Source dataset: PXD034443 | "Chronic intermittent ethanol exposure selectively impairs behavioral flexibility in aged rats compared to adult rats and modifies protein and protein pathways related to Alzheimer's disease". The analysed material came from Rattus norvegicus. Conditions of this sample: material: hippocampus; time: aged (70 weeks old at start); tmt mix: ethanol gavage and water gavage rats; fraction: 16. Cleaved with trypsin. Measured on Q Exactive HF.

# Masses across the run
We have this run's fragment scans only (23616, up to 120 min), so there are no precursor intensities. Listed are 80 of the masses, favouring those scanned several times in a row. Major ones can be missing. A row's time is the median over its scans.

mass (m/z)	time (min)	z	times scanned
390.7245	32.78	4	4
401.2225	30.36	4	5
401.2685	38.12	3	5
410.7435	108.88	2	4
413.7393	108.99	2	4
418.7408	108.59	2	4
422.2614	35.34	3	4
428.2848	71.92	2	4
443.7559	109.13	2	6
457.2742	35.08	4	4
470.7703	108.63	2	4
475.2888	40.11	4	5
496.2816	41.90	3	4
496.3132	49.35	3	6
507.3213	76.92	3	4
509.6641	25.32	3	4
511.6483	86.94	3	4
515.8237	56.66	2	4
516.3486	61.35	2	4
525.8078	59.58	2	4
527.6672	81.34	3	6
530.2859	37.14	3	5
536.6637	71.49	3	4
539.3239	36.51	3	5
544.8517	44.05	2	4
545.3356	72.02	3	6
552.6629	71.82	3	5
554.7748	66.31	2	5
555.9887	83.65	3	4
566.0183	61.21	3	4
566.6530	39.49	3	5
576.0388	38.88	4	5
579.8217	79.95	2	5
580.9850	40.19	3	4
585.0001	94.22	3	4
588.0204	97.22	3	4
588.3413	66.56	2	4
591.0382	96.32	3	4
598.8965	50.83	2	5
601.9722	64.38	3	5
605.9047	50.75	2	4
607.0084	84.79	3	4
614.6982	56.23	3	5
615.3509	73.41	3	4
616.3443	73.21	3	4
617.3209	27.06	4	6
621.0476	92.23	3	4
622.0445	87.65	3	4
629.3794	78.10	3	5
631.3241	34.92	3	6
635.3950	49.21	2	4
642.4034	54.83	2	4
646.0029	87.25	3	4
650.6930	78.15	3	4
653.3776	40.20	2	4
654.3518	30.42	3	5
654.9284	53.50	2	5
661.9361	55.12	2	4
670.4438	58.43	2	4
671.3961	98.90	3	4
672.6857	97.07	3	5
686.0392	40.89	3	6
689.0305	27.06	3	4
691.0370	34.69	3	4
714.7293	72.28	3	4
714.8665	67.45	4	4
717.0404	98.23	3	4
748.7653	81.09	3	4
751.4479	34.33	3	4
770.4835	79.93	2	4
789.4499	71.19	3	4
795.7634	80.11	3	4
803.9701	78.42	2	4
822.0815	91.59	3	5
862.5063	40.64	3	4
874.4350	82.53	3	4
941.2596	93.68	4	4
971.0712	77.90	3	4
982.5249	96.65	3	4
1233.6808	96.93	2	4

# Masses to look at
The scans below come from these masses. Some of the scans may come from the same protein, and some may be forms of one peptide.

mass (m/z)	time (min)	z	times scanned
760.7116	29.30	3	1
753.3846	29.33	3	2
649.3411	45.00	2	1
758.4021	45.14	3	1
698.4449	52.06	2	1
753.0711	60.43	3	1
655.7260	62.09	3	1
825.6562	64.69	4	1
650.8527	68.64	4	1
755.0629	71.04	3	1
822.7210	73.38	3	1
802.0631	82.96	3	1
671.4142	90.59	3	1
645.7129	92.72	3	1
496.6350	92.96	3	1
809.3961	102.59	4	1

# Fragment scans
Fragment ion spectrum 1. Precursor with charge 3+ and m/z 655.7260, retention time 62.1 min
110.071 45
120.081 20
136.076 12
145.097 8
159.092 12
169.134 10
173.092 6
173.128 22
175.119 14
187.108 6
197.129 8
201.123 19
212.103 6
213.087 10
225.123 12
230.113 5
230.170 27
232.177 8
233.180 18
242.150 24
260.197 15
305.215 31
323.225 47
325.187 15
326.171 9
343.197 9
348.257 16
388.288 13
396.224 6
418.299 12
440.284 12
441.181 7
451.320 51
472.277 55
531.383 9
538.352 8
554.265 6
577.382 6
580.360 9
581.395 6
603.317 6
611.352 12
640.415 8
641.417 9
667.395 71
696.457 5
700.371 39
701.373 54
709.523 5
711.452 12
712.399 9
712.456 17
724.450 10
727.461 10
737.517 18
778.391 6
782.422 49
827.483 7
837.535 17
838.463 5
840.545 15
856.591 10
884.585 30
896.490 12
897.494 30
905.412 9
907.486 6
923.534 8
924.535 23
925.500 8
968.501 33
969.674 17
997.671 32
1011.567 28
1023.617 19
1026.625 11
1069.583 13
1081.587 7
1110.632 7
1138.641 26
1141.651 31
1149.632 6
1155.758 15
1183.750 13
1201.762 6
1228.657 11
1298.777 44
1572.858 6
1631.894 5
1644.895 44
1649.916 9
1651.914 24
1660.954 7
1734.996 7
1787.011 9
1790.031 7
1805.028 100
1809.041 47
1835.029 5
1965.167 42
Putative peptide: [+304.2071]-K[+304.2071]FIWN[+0.9840]SEK[+304.2071]
Confidence: 99%
Alternative assignments: none in contention
Peaks accounted for: 451.32 y1+, 580.36 y2+, 667.40 y3+, 782.42 y4+, 968.50 y5+, 1081.59 y6+, 1228.66 y7+, 737.52 b1+, 884.59 b2+, 997.67 b3+, 1183.75 b4+, 1298.78 b5+, 709.52 a1+, 856.59 a2+, 969.67 a3+, 1155.76 a4+, 1965.17 precursor+, 120.08 Imm-F, 159.09 Imm-W, 305.22 intact tag

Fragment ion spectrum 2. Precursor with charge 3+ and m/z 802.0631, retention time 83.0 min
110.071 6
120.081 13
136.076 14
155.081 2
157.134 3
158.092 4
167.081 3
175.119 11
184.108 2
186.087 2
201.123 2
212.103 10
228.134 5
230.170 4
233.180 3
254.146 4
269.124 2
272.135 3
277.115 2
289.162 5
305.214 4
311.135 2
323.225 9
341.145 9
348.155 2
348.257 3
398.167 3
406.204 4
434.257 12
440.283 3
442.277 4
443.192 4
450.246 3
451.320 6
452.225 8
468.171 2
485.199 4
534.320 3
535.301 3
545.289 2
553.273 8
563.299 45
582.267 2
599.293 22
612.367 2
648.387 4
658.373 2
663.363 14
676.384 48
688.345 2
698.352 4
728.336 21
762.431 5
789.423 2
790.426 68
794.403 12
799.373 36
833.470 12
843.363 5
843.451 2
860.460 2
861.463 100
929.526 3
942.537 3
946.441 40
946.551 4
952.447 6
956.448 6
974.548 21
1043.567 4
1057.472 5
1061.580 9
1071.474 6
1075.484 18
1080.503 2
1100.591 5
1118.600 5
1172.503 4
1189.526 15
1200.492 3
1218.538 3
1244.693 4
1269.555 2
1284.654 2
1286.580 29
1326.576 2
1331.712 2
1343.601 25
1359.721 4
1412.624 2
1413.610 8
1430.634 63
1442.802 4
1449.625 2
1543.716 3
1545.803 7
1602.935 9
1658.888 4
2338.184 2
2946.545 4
Putative peptide: [+304.2071]-EELNAISGPNEFAEFYNR
Confidence: 99%
Alternative assignments: none in contention
Peaks accounted for: 175.12 y1+, 289.16 y2+, 452.23 y3+, 599.29 y4+, 728.34 y5+, 799.37 y6+, 946.44 y7+, 1075.48 y8+, 1189.53 y9+, 1286.58 y10+, 1343.60 y11+, 1430.63 y12+, 1543.72 y13+, 434.26 b1+, 563.30 b2+, 676.38 b3+, 790.43 b4+, 861.46 b5+, 974.55 b6+, 1061.58 b7+, 1118.60 b8+, 158.09 y1-NH3+, 272.14 y2-NH3+, 582.27 y4-NH3+, 1057.47 y8-H2O+, 1172.50 y9-NH3+, 1269.56 y10-NH3+, 1326.58 y11-NH3+, 1412.62 y12-H2O+, 1413.61 y12-NH3+, 545.29 b2-H2O+, 658.37 b3-H2O+, 843.45 b5-H2O+, 1043.57 b7-H2O+, 1100.59 b8-H2O+, 535.30 a2+, 648.39 a3+, 762.43 a4+, 833.47 a5+, 946.55 a6+, 155.08 int. GP, 184.11 int. PN-CO, 186.09 int. NA, 201.12 int. IS, 212.10 int. PN, 228.13 int. LN, 269.12 int. GPN, 341.15 int. PNE, 348.16 int. EFA, 398.17 int. GPNE, 120.08 Imm-F, 136.08 Imm-Y, 305.21 intact tag
Another precursor seems to contribute: [+304.2071]-SAAEMYGSSFDLDYDFQR (3+, m/z 802.70): 450.25 y3+, 534.32 b3+, 663.36 b4+, 794.40 b5+, 843.36 y6+, 956.45 y7+, 1071.47 y8+, 1218.54 y9+, 1449.63 y12+

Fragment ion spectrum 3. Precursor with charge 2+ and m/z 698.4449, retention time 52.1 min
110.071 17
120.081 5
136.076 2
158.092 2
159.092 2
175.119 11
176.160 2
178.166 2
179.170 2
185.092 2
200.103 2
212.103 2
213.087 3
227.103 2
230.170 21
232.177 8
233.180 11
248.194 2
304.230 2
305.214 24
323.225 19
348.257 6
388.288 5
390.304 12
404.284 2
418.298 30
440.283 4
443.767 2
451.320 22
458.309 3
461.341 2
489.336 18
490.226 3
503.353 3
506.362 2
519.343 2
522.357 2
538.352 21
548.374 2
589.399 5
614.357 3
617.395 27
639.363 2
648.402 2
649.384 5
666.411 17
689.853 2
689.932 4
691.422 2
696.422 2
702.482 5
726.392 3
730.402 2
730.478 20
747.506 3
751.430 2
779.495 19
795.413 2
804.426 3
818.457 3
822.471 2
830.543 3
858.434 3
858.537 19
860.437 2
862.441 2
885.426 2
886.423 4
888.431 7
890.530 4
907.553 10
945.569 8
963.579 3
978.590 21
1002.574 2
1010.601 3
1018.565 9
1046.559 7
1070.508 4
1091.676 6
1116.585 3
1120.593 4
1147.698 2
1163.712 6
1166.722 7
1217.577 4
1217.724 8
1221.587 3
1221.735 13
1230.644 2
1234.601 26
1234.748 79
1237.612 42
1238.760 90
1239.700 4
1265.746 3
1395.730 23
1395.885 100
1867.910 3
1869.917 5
Putative peptide: [+304.2071]-LAQLQSK[+304.2071]
Confidence: 50%
Alternative assignments: [+304.2071]-LAQIQSK[+304.2071] (50%)
I/L variants: identical fragment masses.
Peaks accounted for, assuming the first: 451.32 y1+, 538.35 y2+, 666.41 y3+, 779.50 y4+, 907.55 y5+, 978.59 y6+, 418.30 b1+, 489.34 b2+, 617.40 b3+, 730.48 b4+, 858.54 b5+, 945.57 b6+, 648.40 y3-H2O+, 649.38 y3-NH3+, 890.53 y5-NH3+, 390.30 a1+, 461.34 a2+, 589.40 a3+, 702.48 a4+, 830.54 a5+, 689.93 precursor-NH3++, 1395.89 precursor+, 305.21 intact tag

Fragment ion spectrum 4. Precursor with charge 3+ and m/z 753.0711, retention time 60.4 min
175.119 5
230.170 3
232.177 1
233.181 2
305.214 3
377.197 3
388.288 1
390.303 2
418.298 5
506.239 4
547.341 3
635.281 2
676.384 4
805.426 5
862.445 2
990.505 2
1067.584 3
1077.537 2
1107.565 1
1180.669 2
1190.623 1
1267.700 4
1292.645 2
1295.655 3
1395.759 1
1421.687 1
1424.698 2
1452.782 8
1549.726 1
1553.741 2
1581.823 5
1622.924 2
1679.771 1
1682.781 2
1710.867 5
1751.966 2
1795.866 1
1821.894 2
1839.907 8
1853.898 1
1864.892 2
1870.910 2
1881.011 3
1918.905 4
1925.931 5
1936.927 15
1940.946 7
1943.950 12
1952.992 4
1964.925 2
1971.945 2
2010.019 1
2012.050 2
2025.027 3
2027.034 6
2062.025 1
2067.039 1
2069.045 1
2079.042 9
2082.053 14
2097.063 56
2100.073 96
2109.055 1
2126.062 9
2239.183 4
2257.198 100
Putative peptide: [+304.2071]-LEEEGQSLK[+304.2071]EEMAR
Confidence: 99%
Alternative assignments: none in contention
Peaks accounted for: 175.12 y1+, 377.20 y3+, 506.24 y4+, 635.28 y5+, 1067.58 y6+, 1180.67 y7+, 1267.70 y8+, 1395.76 y9+, 1452.78 y10+, 1581.82 y11+, 1710.87 y12+, 1839.91 y13+, 418.30 b1+, 547.34 b2+, 676.38 b3+, 805.43 b4+, 862.45 b5+, 990.51 b6+, 1077.54 b7+, 1190.62 b8+, 1622.92 b9+, 1751.97 b10+, 1881.01 b11+, 2012.05 b12+, 1821.89 y13-H2O+, 390.30 a1+, 2257.20 precursor+, 305.21 intact tag

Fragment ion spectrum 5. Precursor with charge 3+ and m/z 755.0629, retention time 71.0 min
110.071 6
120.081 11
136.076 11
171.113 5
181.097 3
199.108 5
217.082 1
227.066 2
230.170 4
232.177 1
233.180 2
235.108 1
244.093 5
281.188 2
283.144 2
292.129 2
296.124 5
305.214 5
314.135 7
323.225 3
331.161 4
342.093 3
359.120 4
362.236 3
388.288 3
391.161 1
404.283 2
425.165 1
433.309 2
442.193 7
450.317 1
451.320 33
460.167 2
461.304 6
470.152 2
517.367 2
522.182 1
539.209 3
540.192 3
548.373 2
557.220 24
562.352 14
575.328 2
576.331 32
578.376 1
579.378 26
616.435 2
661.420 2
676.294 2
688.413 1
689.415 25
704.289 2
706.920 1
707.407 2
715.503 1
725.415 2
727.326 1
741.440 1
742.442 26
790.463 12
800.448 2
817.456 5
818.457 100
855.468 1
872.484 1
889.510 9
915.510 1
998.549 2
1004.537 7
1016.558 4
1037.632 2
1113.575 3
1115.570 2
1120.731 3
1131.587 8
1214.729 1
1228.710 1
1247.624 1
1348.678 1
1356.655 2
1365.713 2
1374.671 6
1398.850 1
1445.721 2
Putative peptide: [+304.2071]-GVDLEPTDQDFYQK[+304.2071]
Confidence: 99%
Alternative assignments: none in contention
Peaks accounted for: 451.32 y1+, 579.38 y2+, 742.44 y3+, 889.51 y4+, 1004.54 y5+, 1247.62 y7+, 1348.68 y8+, 1445.72 y9+, 362.24 b1+, 461.30 b2+, 576.33 b3+, 689.42 b4+, 818.46 b5+, 915.51 b6+, 1016.56 b7+, 1131.59 b8+, 1374.67 b10+, 562.35 y2-NH3+, 725.42 y3-NH3+, 872.48 y4-NH3+, 1115.57 y6-NH3+, 800.45 b5-H2O+, 998.55 b7-H2O+, 1113.58 b8-H2O+, 1356.66 b10-H2O+, 433.31 a2+, 661.42 a4+, 790.46 a5+, 171.11 int. PT-CO, 181.10 int. PT-H2O, 199.11 int. PT, 217.08 int. TD, 244.09 int. DQ, 292.13 int. YQ, 296.12 int. PTD-H2O, 314.14 int. PTD, 359.12 int. DQD, 391.16 int. QDF, 442.19 int. PTDQ, 460.17 int. TDQD, 557.22 int. PTDQD, 704.29 int. PTDQDF, 120.08 Imm-F, 136.08 Imm-Y, 305.21 intact tag

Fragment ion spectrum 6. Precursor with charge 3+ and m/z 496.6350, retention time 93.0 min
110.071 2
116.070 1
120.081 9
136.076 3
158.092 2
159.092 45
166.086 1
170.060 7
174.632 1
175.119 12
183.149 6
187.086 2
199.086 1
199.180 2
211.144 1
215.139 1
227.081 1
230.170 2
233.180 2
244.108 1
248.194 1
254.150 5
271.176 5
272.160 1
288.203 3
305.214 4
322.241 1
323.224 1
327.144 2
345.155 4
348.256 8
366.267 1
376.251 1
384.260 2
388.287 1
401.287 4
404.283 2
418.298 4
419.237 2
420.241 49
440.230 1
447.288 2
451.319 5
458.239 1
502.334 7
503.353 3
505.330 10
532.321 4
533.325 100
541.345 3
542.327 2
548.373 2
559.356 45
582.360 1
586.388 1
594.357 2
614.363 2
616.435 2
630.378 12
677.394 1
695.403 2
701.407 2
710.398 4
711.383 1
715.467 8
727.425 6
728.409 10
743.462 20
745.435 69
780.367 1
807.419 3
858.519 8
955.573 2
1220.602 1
Putative peptide: [+304.2071]-DIPIWGTLIR
Confidence: 99%
Alternative assignments: none in contention
Peaks accounted for: 175.12 y1+, 288.20 y2+, 401.29 y3+, 502.33 y4+, 559.36 y5+, 745.44 y6+, 858.52 y7+, 955.57 y8+, 420.24 b1+, 533.33 b2+, 630.38 b3+, 743.46 b4+, 158.09 y1-NH3+, 271.18 y2-NH3+, 384.26 y3-NH3+, 541.35 y5-H2O+, 542.33 y5-NH3+, 727.43 y6-H2O+, 728.41 y6-NH3+, 505.33 a2+, 715.47 a4+, 183.15 int. IP-CO, 211.14 int. IP, 215.14 int. TL, 244.11 int. WG, 254.15 int. GTL-H2O, 272.16 int. GTL, 327.14 int. WGT-H2O, 345.16 int. WGT, 458.24 int. IWGT, 159.09 Imm-W, 305.21 intact tag

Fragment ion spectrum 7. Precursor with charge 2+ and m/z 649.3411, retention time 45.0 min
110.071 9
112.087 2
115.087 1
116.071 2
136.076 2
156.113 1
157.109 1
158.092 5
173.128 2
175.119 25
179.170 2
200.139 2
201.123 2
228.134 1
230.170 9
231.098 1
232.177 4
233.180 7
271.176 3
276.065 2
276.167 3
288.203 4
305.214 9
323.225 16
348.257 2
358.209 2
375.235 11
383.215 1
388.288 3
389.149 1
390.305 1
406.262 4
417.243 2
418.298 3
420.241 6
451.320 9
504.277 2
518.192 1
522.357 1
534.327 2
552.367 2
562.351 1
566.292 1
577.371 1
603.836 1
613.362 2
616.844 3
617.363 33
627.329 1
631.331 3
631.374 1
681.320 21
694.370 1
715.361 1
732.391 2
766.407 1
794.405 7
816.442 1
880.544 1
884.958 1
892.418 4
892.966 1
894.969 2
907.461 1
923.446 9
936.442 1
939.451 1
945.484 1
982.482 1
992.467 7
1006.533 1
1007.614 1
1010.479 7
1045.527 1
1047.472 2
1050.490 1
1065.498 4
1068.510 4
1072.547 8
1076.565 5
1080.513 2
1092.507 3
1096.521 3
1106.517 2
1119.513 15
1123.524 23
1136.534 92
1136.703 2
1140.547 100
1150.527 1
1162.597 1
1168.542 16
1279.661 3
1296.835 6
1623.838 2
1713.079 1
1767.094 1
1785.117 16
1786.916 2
Putative peptide: [+304.2071]-TC[+57.0215]DLESLR
Confidence: 99%
Alternative assignments: none in contention
Peaks accounted for: 175.12 y1+, 288.20 y2+, 375.24 y3+, 504.28 y4+, 617.36 y5+, 732.39 y6+, 892.42 y7+, 406.26 b1+, 566.29 b2+, 681.32 b3+, 794.41 b4+, 923.45 b5+, 1010.48 b6+, 157.11 y1-H2O+, 158.09 y1-NH3+, 271.18 y2-NH3+, 358.21 y3-NH3+, 715.36 y6-NH3+, 992.47 b6-H2O+, 766.41 a4+, 982.48 a6+, 389.15 int. C[+57.0215]DL, 518.19 int. C[+57.0215]DLE, 112.09 Imm-R-NH3, 305.21 intact tag

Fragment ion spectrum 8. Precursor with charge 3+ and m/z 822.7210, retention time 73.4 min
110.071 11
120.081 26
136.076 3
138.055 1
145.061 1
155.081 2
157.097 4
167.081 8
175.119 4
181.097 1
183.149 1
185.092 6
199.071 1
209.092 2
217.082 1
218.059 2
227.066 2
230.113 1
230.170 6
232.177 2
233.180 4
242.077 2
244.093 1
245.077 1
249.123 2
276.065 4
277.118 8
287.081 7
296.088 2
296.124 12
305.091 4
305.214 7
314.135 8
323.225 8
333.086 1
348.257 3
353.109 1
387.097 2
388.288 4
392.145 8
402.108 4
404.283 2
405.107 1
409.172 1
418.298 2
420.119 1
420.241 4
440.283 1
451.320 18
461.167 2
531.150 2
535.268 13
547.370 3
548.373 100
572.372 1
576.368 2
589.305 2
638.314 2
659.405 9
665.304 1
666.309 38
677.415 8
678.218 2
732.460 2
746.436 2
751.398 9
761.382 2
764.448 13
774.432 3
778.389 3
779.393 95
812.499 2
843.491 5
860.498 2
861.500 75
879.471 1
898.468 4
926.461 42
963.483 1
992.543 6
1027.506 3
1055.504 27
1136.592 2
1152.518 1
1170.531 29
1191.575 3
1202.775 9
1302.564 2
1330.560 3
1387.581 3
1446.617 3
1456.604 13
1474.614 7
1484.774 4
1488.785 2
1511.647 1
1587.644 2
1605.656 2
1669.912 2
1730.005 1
Putative peptide: [+304.2071]-DDMIFEDC[+57.0215]GSMPSEPK[+304.2071]
Confidence: 99%
Alternative assignments: none in contention
Peaks accounted for: 451.32 y1+, 548.37 y2+, 677.42 y3+, 764.45 y4+, 861.50 y5+, 992.54 y6+, 1136.59 y8+, 420.24 b1+, 535.27 b2+, 666.31 b3+, 779.39 b4+, 926.46 b5+, 1055.50 b6+, 1170.53 b7+, 1330.56 b8+, 1387.58 b9+, 1474.61 b10+, 1605.66 b11+, 659.41 y3-H2O+, 746.44 y4-H2O+, 843.49 y5-H2O+, 761.38 b4-H2O+, 1152.52 b7-H2O+, 1456.60 b10-H2O+, 1587.64 b11-H2O+, 638.31 a3+, 751.40 a4+, 898.47 a5+, 1027.51 a6+, 1302.56 a8+, 1446.62 a10+, 145.06 int. GS, 157.10 int. PS-CO, 167.08 int. PS-H2O, 185.09 int. PS, 199.07 int. SE-H2O, 217.08 int. SE, 218.06 int. C[+57.0215]G, 227.07 int. ED-H2O, 245.08 int. ED, 249.12 int. FE-CO, 276.07 int. DC[+57.0215], 277.12 int. FE, 287.08 int. C[+57.0215]GS-H2O, 296.12 int. PSE-H2O, 305.09 int. C[+57.0215]GS, 314.14 int. PSE, 333.09 int. DC[+57.0215]G, 387.10 int. EDC[+57.0215]-H2O, 392.15 int. FED, 405.11 int. EDC[+57.0215], 420.12 int. DC[+57.0215]GS, 120.08 Imm-F, 305.21 intact tag

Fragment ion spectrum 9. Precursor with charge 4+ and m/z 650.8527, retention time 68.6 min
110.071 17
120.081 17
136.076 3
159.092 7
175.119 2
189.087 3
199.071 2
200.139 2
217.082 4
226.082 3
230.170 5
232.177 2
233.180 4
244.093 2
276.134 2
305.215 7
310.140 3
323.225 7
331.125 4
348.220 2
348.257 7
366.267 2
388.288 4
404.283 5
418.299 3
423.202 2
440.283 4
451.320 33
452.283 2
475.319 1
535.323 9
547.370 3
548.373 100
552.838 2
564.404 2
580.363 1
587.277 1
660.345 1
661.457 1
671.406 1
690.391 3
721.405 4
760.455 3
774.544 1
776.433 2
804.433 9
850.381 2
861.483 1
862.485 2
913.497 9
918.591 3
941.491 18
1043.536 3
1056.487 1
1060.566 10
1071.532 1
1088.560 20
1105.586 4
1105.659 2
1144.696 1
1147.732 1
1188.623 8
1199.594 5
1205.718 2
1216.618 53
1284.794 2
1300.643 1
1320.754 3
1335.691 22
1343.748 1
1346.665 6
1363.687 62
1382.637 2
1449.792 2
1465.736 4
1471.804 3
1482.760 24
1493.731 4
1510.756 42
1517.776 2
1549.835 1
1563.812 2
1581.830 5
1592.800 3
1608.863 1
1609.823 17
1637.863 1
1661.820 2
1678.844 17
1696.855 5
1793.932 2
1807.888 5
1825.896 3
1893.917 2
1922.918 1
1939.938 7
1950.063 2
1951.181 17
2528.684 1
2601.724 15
Putative peptide: [+304.2071]-FTHNHFQFFVSENLPK[+304.2071]
Confidence: 99%
Alternative assignments: none in contention
Peaks accounted for: 451.32 y1+, 548.37 y2+, 661.46 y3+, 452.28 b1+, 690.39 b3+, 804.43 b4+, 941.49 b5+, 1088.56 b6+, 1216.62 b7+, 1363.69 b8+, 1510.76 b9+, 1609.82 b10+, 1696.86 b11+, 1825.90 b12+, 1939.94 b13+, 535.32 b2-H2O+, 1071.53 b6-NH3+, 1199.59 b7-NH3+, 1346.67 b8-NH3+, 1493.73 b9-NH3+, 1592.80 b10-NH3+, 1678.84 b11-H2O+, 1807.89 b12-H2O+, 1922.92 b13-NH3+, 776.43 a4+, 913.50 a5+, 1060.57 a6+, 1188.62 a7+, 1335.69 a8+, 1482.76 a9+, 1581.83 a10+, 189.09 int. SE-CO, 199.07 int. SE-H2O, 217.08 int. SE, 226.08 int. EN-H2O, 244.09 int. EN, 276.13 int. FQ, 331.13 int. SEN, 423.20 int. FQF, 110.07 Imm-H, 120.08 Imm-F, 305.22 intact tag

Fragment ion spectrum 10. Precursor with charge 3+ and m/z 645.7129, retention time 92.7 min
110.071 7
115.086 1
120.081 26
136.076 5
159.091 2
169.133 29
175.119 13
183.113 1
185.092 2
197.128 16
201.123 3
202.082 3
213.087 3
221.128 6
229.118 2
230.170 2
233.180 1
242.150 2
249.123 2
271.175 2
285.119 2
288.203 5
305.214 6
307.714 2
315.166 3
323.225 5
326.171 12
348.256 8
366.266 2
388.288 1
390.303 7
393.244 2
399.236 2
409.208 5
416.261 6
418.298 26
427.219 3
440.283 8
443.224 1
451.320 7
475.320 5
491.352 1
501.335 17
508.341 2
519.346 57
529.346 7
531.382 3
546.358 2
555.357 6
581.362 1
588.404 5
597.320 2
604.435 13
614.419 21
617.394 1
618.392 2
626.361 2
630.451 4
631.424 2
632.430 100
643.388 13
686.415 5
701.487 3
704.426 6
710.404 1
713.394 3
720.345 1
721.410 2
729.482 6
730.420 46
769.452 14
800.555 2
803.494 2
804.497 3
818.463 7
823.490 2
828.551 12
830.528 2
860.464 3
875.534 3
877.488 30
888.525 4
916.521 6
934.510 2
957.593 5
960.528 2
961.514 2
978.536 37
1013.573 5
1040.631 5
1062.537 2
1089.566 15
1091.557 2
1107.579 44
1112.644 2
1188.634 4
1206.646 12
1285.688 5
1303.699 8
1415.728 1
Putative peptide: [+304.2071]-ITIPVQ[+0.9840]TFSNLQIR
Confidence: 99%
Alternative assignments: none in contention
Peaks accounted for: 175.12 y1+, 288.20 y2+, 416.26 y3+, 529.35 y4+, 643.39 y5+, 730.42 y6+, 877.49 y7+, 978.54 y8+, 1107.58 y9+, 1206.65 y10+, 1303.70 y11+, 418.30 b1+, 519.35 b2+, 632.43 b3+, 729.48 b4+, 828.55 b5+, 957.59 b6+, 271.18 y2-NH3+, 399.24 y3-NH3+, 626.36 y5-NH3+, 713.39 y6-NH3+, 860.46 y7-NH3+, 960.53 y8-H2O+, 961.51 y8-NH3+, 1089.57 y9-H2O+, 1188.63 y10-H2O+, 1285.69 y11-H2O+, 501.34 b2-H2O+, 614.42 b3-H2O+, 1040.63 b7-H2O+, 390.30 a1+, 491.35 a2+, 604.44 a3+, 701.49 a4+, 800.56 a5+, 169.13 int. PV-CO, 197.13 int. PV, 201.12 int. VQ[+0.9840]-CO, 202.08 int. SN, 221.13 int. TF-CO, 229.12 int. VQ[+0.9840], 242.15 int. LQ, 249.12 int. TF, 315.17 int. SNL, 326.17 int. PVQ[+0.9840], 427.22 int. PVQ[+0.9840]T, 443.22 int. SNLQ, 120.08 Imm-F, 305.21 intact tag

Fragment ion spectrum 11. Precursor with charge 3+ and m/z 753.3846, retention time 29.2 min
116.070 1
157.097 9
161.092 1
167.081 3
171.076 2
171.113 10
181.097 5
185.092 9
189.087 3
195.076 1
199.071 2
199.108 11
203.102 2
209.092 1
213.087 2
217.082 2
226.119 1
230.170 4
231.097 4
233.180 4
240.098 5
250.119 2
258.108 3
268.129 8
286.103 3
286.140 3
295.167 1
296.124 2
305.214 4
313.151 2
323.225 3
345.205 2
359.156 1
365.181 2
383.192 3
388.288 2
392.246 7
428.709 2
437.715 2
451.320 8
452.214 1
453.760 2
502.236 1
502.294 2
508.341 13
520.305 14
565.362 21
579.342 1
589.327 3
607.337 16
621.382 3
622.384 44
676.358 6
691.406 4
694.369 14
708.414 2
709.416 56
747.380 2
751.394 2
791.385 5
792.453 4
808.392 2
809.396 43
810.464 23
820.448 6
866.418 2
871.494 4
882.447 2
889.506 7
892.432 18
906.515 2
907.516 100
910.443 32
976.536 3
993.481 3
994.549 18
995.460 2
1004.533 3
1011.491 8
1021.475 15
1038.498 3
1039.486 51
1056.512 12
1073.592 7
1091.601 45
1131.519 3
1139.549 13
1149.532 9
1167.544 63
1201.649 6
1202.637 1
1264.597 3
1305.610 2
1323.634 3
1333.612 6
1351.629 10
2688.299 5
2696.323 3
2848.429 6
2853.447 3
Putative peptide: [+304.2071]-SQSSDTEQPSPTSGGGK[+304.2071]
Confidence: 99%
Alternative assignments: none in contention
Peaks accounted for: 451.32 y1+, 508.34 y2+, 565.36 y3+, 622.38 y4+, 709.42 y5+, 810.46 y6+, 907.52 y7+, 994.55 y8+, 1091.60 y9+, 392.25 b1+, 520.31 b2+, 607.34 b3+, 694.37 b4+, 809.40 b5+, 910.44 b6+, 1039.49 b7+, 1167.54 b8+, 1264.60 b9+, 1351.63 b10+, 691.41 y5-H2O+, 792.45 y6-H2O+, 889.51 y7-H2O+, 976.54 y8-H2O+, 1073.59 y9-H2O+, 1201.65 y10-H2O+, 1202.64 y10-NH3+, 502.29 b2-H2O+, 589.33 b3-H2O+, 676.36 b4-H2O+, 791.39 b5-H2O+, 892.43 b6-H2O+, 1021.48 b7-H2O+, 1149.53 b8-H2O+, 1333.61 b10-H2O+, 579.34 a3+, 882.45 a6+, 1011.49 a7+, 1139.55 a8+, 1323.63 a10+, 747.38 precursor-H2O+++, 157.10 int. PS-CO, 161.09 int. TS-CO, 167.08 int. PS-H2O, 171.08 int. TS-H2O, 171.11 int. PT-CO, 181.10 int. PT-H2O, 185.09 int. PS, 189.09 int. TS, 199.07 int. DT-H2O, 199.11 int. PT, 203.10 int. TE-CO, 213.09 int. TE-H2O, 217.08 int. DT, 226.12 int. QP, 231.10 int. TE, 240.10 int. EQ-H2O, 258.11 int. EQ, 268.13 int. SPT-H2O, 286.14 int. SPT, 313.15 int. QPS, 359.16 int. TEQ, 383.19 int. PSPT, 305.21 intact tag

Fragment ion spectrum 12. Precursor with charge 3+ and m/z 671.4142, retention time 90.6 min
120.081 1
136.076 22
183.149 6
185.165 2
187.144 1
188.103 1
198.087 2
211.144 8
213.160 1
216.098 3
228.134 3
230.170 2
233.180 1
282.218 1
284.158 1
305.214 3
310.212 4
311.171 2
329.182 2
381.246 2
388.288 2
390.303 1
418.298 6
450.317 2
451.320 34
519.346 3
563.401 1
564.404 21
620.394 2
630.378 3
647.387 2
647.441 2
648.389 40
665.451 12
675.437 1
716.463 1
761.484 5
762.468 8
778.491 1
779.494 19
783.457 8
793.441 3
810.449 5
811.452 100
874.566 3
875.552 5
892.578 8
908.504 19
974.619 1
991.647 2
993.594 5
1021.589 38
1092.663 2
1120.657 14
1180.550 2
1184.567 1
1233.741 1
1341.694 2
Putative peptide: [+304.2071]-LTEYPLVINTLK[+304.2071]
Confidence: 99%
Alternative assignments: none in contention
Peaks accounted for: 451.32 y1+, 564.40 y2+, 665.45 y3+, 779.49 y4+, 892.58 y5+, 991.65 y6+, 418.30 b1+, 519.35 b2+, 648.39 b3+, 811.45 b4+, 908.50 b5+, 1021.59 b6+, 1120.66 b7+, 1233.74 b8+, 647.44 y3-H2O+, 761.48 y4-H2O+, 762.47 y4-NH3+, 381.25 y4-H2O++, 874.57 y5-H2O+, 875.55 y5-NH3+, 974.62 y6-NH3+, 630.38 b3-H2O+, 793.44 b4-H2O+, 390.30 a1+, 620.39 a3+, 783.46 a4+, 993.59 a6+, 1092.66 a7+, 183.15 int. PL-CO, 185.17 int. LV-CO, 188.10 int. NT-CO, 198.09 int. NT-H2O, 211.14 int. PL, 213.16 int. LV, 216.10 int. NT, 228.13 int. IN, 310.21 int. PLV, 311.17 int. INT-H2O, 329.18 int. INT, 136.08 Imm-Y, 305.21 intact tag

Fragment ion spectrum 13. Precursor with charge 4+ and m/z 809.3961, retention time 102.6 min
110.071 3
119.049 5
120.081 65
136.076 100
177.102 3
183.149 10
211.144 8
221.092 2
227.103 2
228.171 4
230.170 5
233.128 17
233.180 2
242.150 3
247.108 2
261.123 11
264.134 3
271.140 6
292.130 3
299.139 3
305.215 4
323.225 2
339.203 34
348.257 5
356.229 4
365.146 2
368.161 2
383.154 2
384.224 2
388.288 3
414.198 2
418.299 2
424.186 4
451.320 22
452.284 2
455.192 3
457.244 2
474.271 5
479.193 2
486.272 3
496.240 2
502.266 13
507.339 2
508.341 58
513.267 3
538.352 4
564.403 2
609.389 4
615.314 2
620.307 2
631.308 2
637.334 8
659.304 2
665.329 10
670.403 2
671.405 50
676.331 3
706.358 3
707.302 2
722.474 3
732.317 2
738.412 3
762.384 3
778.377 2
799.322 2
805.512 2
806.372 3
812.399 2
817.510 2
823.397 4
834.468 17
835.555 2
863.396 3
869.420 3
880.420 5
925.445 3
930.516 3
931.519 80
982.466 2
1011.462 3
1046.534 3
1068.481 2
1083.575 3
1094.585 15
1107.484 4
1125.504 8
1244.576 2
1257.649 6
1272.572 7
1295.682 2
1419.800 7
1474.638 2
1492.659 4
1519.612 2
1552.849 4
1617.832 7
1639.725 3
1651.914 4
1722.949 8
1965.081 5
Putative peptide: VGNIEYFGMGGFYGFPLQYYPYYGK[+304.2071]
Confidence: 99%
Alternative assignments: none in contention
Peaks accounted for: 451.32 y1+, 508.34 y2+, 671.41 y3+, 834.47 y4+, 931.52 y5+, 1094.59 y6+, 1257.65 y7+, 271.14 b3+, 384.22 b4+, 513.27 b5+, 676.33 b6+, 823.40 b7+, 880.42 b8+, 1011.46 b9+, 1068.48 b10+, 1125.50 b11+, 1272.57 b12+, 1492.66 b14+, 1639.73 b15+, 496.24 b5-NH3+, 659.30 b6-NH3+, 806.37 b7-NH3+, 863.40 b8-NH3+, 1107.48 b11-H2O+, 1474.64 b14-H2O+, 356.23 a4+, 1244.58 a12+, 183.15 int. PL-CO, 211.14 int. PL, 221.09 int. YG, 233.13 int. YP-CO, 242.15 int. LQ, 261.12 int. YP, 264.13 int. QY-CO, 292.13 int. QY, 339.20 int. PLQ, 368.16 int. YFG, 414.20 int. GNIE, 424.19 int. YYP, 455.19 int. QYY, 486.27 int. FPLQ, 502.27 int. PLQY, 665.33 int. PLQYY, 762.38 int. PLQYYP, 120.08 Imm-F, 136.08 Imm-Y, 305.22 intact tag

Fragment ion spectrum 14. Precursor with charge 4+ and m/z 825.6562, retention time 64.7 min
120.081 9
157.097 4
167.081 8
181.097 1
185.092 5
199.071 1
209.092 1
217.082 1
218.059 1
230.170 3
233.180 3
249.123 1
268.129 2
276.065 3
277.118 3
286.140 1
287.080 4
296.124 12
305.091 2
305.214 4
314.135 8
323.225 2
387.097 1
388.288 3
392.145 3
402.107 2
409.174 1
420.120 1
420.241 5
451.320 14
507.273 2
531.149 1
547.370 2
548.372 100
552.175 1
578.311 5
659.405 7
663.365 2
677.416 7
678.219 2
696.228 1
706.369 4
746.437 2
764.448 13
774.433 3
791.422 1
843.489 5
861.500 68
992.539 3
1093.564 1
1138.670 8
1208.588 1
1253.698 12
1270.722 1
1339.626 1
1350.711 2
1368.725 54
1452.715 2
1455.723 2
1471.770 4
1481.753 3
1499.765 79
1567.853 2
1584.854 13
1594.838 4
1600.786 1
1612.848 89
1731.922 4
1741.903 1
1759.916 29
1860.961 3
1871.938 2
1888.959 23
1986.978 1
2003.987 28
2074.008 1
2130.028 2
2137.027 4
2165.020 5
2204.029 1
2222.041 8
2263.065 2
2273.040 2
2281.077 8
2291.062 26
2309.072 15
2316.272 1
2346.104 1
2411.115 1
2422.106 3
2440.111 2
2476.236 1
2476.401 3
Against scan 8, the neutral mass is about 833.45 Da heavier. The peaks in common include scan 8's b1+, y1+, y2+, y3+, y4+, y5+ and y6+. Moved by the same mass: that scan's b2+ to 1368.73 (b7+ here), b3+ to 1499.77 (b8+ here), b4+ to 1612.85 (b9+ here), b5+ to 1759.92 (b10+ here), b6+ to 1888.96 (b11+ here).
Putative peptide: [+304.2071]-DSAQK[+304.2071]DDMIFEDC[+57.0215]GSMPSEPK[+304.2071]
Confidence: 99%
Alternative assignments: none in contention
Peaks accounted for: 451.32 y1+, 548.37 y2+, 677.42 y3+, 764.45 y4+, 861.50 y5+, 992.54 y6+, 420.24 b1+, 507.27 b2+, 578.31 b3+, 706.37 b4+, 1138.67 b5+, 1253.70 b6+, 1368.73 b7+, 1499.77 b8+, 1612.85 b9+, 1759.92 b10+, 1888.96 b11+, 2003.99 b12+, 659.41 y3-H2O+, 746.44 y4-H2O+, 843.49 y5-H2O+, 1350.71 b7-H2O+, 1481.75 b8-H2O+, 1594.84 b9-H2O+, 1741.90 b10-H2O+, 1871.94 b11-NH3+, 2204.03 b14-NH3+, 2291.06 b15-NH3+, 1471.77 a8+, 1584.85 a9+, 1731.92 a10+, 1860.96 a11+, 157.10 int. PS-CO, 167.08 int. PS-H2O, 185.09 int. PS, 199.07 int. SE-H2O, 217.08 int. SE, 218.06 int. C[+57.0215]G, 249.12 int. FE-CO, 276.07 int. DC[+57.0215], 277.12 int. FE, 287.08 int. C[+57.0215]GS-H2O, 296.12 int. PSE-H2O, 305.09 int. C[+57.0215]GS, 314.14 int. PSE, 392.15 int. FED, 420.12 int. DC[+57.0215]GS, 552.18 int. FEDC[+57.0215], 663.37 int. K[+304.2071]DD, 791.42 int. QK[+304.2071]DD, 120.08 Imm-F, 305.21 intact tag

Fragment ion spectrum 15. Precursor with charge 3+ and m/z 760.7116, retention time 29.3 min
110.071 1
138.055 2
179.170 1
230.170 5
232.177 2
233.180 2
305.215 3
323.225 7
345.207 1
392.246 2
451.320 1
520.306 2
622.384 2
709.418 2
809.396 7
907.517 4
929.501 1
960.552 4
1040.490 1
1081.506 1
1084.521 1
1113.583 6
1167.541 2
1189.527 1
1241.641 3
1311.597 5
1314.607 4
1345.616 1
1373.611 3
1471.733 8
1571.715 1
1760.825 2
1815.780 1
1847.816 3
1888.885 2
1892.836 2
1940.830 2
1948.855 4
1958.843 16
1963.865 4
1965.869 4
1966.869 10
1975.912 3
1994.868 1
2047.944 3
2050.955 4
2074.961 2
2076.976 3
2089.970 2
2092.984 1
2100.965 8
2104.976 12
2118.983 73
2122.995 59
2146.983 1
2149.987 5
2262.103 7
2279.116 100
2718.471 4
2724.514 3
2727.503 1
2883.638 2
Putative peptide: no reliable match

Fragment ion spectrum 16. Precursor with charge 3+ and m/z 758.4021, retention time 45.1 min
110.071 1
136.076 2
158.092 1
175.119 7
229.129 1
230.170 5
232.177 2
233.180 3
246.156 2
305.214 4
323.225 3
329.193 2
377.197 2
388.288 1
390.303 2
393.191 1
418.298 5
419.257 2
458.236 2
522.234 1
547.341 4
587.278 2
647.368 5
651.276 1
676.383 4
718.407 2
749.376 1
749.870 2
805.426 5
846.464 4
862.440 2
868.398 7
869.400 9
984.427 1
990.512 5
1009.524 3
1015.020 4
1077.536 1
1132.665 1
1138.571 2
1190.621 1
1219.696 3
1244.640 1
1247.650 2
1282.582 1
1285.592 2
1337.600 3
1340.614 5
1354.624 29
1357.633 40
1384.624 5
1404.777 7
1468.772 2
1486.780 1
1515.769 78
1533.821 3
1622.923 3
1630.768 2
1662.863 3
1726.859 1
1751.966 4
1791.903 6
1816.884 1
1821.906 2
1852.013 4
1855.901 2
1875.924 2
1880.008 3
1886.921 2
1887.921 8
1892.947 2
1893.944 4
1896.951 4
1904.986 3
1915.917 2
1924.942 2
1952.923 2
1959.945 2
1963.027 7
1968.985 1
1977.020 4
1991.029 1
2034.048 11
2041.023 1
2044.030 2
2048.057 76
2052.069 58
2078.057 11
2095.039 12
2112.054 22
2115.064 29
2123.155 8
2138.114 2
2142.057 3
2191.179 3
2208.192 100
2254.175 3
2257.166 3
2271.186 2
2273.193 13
Compared with scan 4, the neutral mass is about 15.99 Da heavier. The peaks in common include that scan's b4+, b5+, b6+, b7+, b8+, b9+, b10+ and y1+. Shifted by that mass: that scan's y3+ to 393.19, y4+ to 522.23, y5+ to 651.28, y10+ to 1468.77, y12+ to 1726.86.
Putative peptide: [+304.2071]-LEEEGQSLK[+304.2071]EEM[+15.9949]AR
Confidence: 90%
Alternative assignments: none in contention
Peaks accounted for: 175.12 y1+, 246.16 y2+, 393.19 y3+, 522.23 y4+, 651.28 y5+, 1468.77 y10+, 1726.86 y12+, 1855.90 y13+, 418.30 b1+, 547.34 b2+, 676.38 b3+, 805.43 b4+, 862.44 b5+, 990.51 b6+, 1077.54 b7+, 1190.62 b8+, 1622.92 b9+, 1751.97 b10+, 158.09 y1-NH3+, 229.13 y2-NH3+, 329.19 y3-CH4SO+, 458.24 y4-CH4SO+, 587.28 y5-CH4SO+, 1132.67 y7-CH4SO+, 1219.70 y8-CH4SO+, 1404.78 y10-CH4SO+, 1533.82 y11-CH4SO+, 1662.86 y12-CH4SO+, 1791.90 y13-CH4SO+, 390.30 a1+, 2273.19 precursor+, 305.21 intact tag

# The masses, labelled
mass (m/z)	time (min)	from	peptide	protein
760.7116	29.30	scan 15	unlabelled	-
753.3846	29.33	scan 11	[+304.2071]-SQSSDTEQPSPTSGGGK[+304.2071]	Eif4b
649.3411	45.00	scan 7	[+304.2071]-TC[+57.0215]DLESLR	Gfap
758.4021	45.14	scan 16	[+304.2071]-LEEEGQSLK[+304.2071]EEM[+15.9949]AR	Gfap
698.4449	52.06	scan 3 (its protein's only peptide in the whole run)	[+304.2071]-LAQLQSK[+304.2071] (I or L uncertain)	Ift140 (rests on one peptide)
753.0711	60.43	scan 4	[+304.2071]-LEEEGQSLK[+304.2071]EEMAR	Gfap
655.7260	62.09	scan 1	[+304.2071]-K[+304.2071]FIWN[+0.9840]SEK[+304.2071]	Atp1b1
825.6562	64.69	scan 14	[+304.2071]-DSAQK[+304.2071]DDMIFEDC[+57.0215]GSMPSEPK[+304.2071]	Atp1b1
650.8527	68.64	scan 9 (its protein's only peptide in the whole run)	[+304.2071]-FTHNHFQFFVSENLPK[+304.2071]	Pcdh9 (rests on one peptide)
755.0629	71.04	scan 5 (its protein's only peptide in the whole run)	[+304.2071]-GVDLEPTDQDFYQK[+304.2071]	Grk6 (rests on one peptide)
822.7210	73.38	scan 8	[+304.2071]-DDMIFEDC[+57.0215]GSMPSEPK[+304.2071]	Atp1b1
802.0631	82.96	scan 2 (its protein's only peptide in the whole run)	[+304.2071]-EELNAISGPNEFAEFYNR	Sf3a3 (rests on one peptide)
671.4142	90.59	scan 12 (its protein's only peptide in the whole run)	[+304.2071]-LTEYPLVINTLK[+304.2071]	Dpy19l1 (rests on one peptide)
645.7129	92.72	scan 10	[+304.2071]-ITIPVQ[+0.9840]TFSNLQIR	Gfap
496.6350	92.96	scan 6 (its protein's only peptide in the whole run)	[+304.2071]-DIPIWGTLIR	Lpcat1 (rests on one peptide)
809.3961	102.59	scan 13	VGNIEYFGMGGFYGFPLQYYPYYGK[+304.2071]	Atp1b1

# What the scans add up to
- Scans 1, 8, 13 and 14: 4 peptides of Sodium/potassium-transporting ATPase subunit beta-1 (Atp1b1, P07340). These scans cover residues 14-21, 114-134 and 225-249 of its 304 residues.
- Scans 4, 7, 10 and 16: 3 peptides of Glial fibrillary acidic protein (Gfap, P47819). These scans cover residues 291-298, 329-342 and 375-388 of its 430 residues.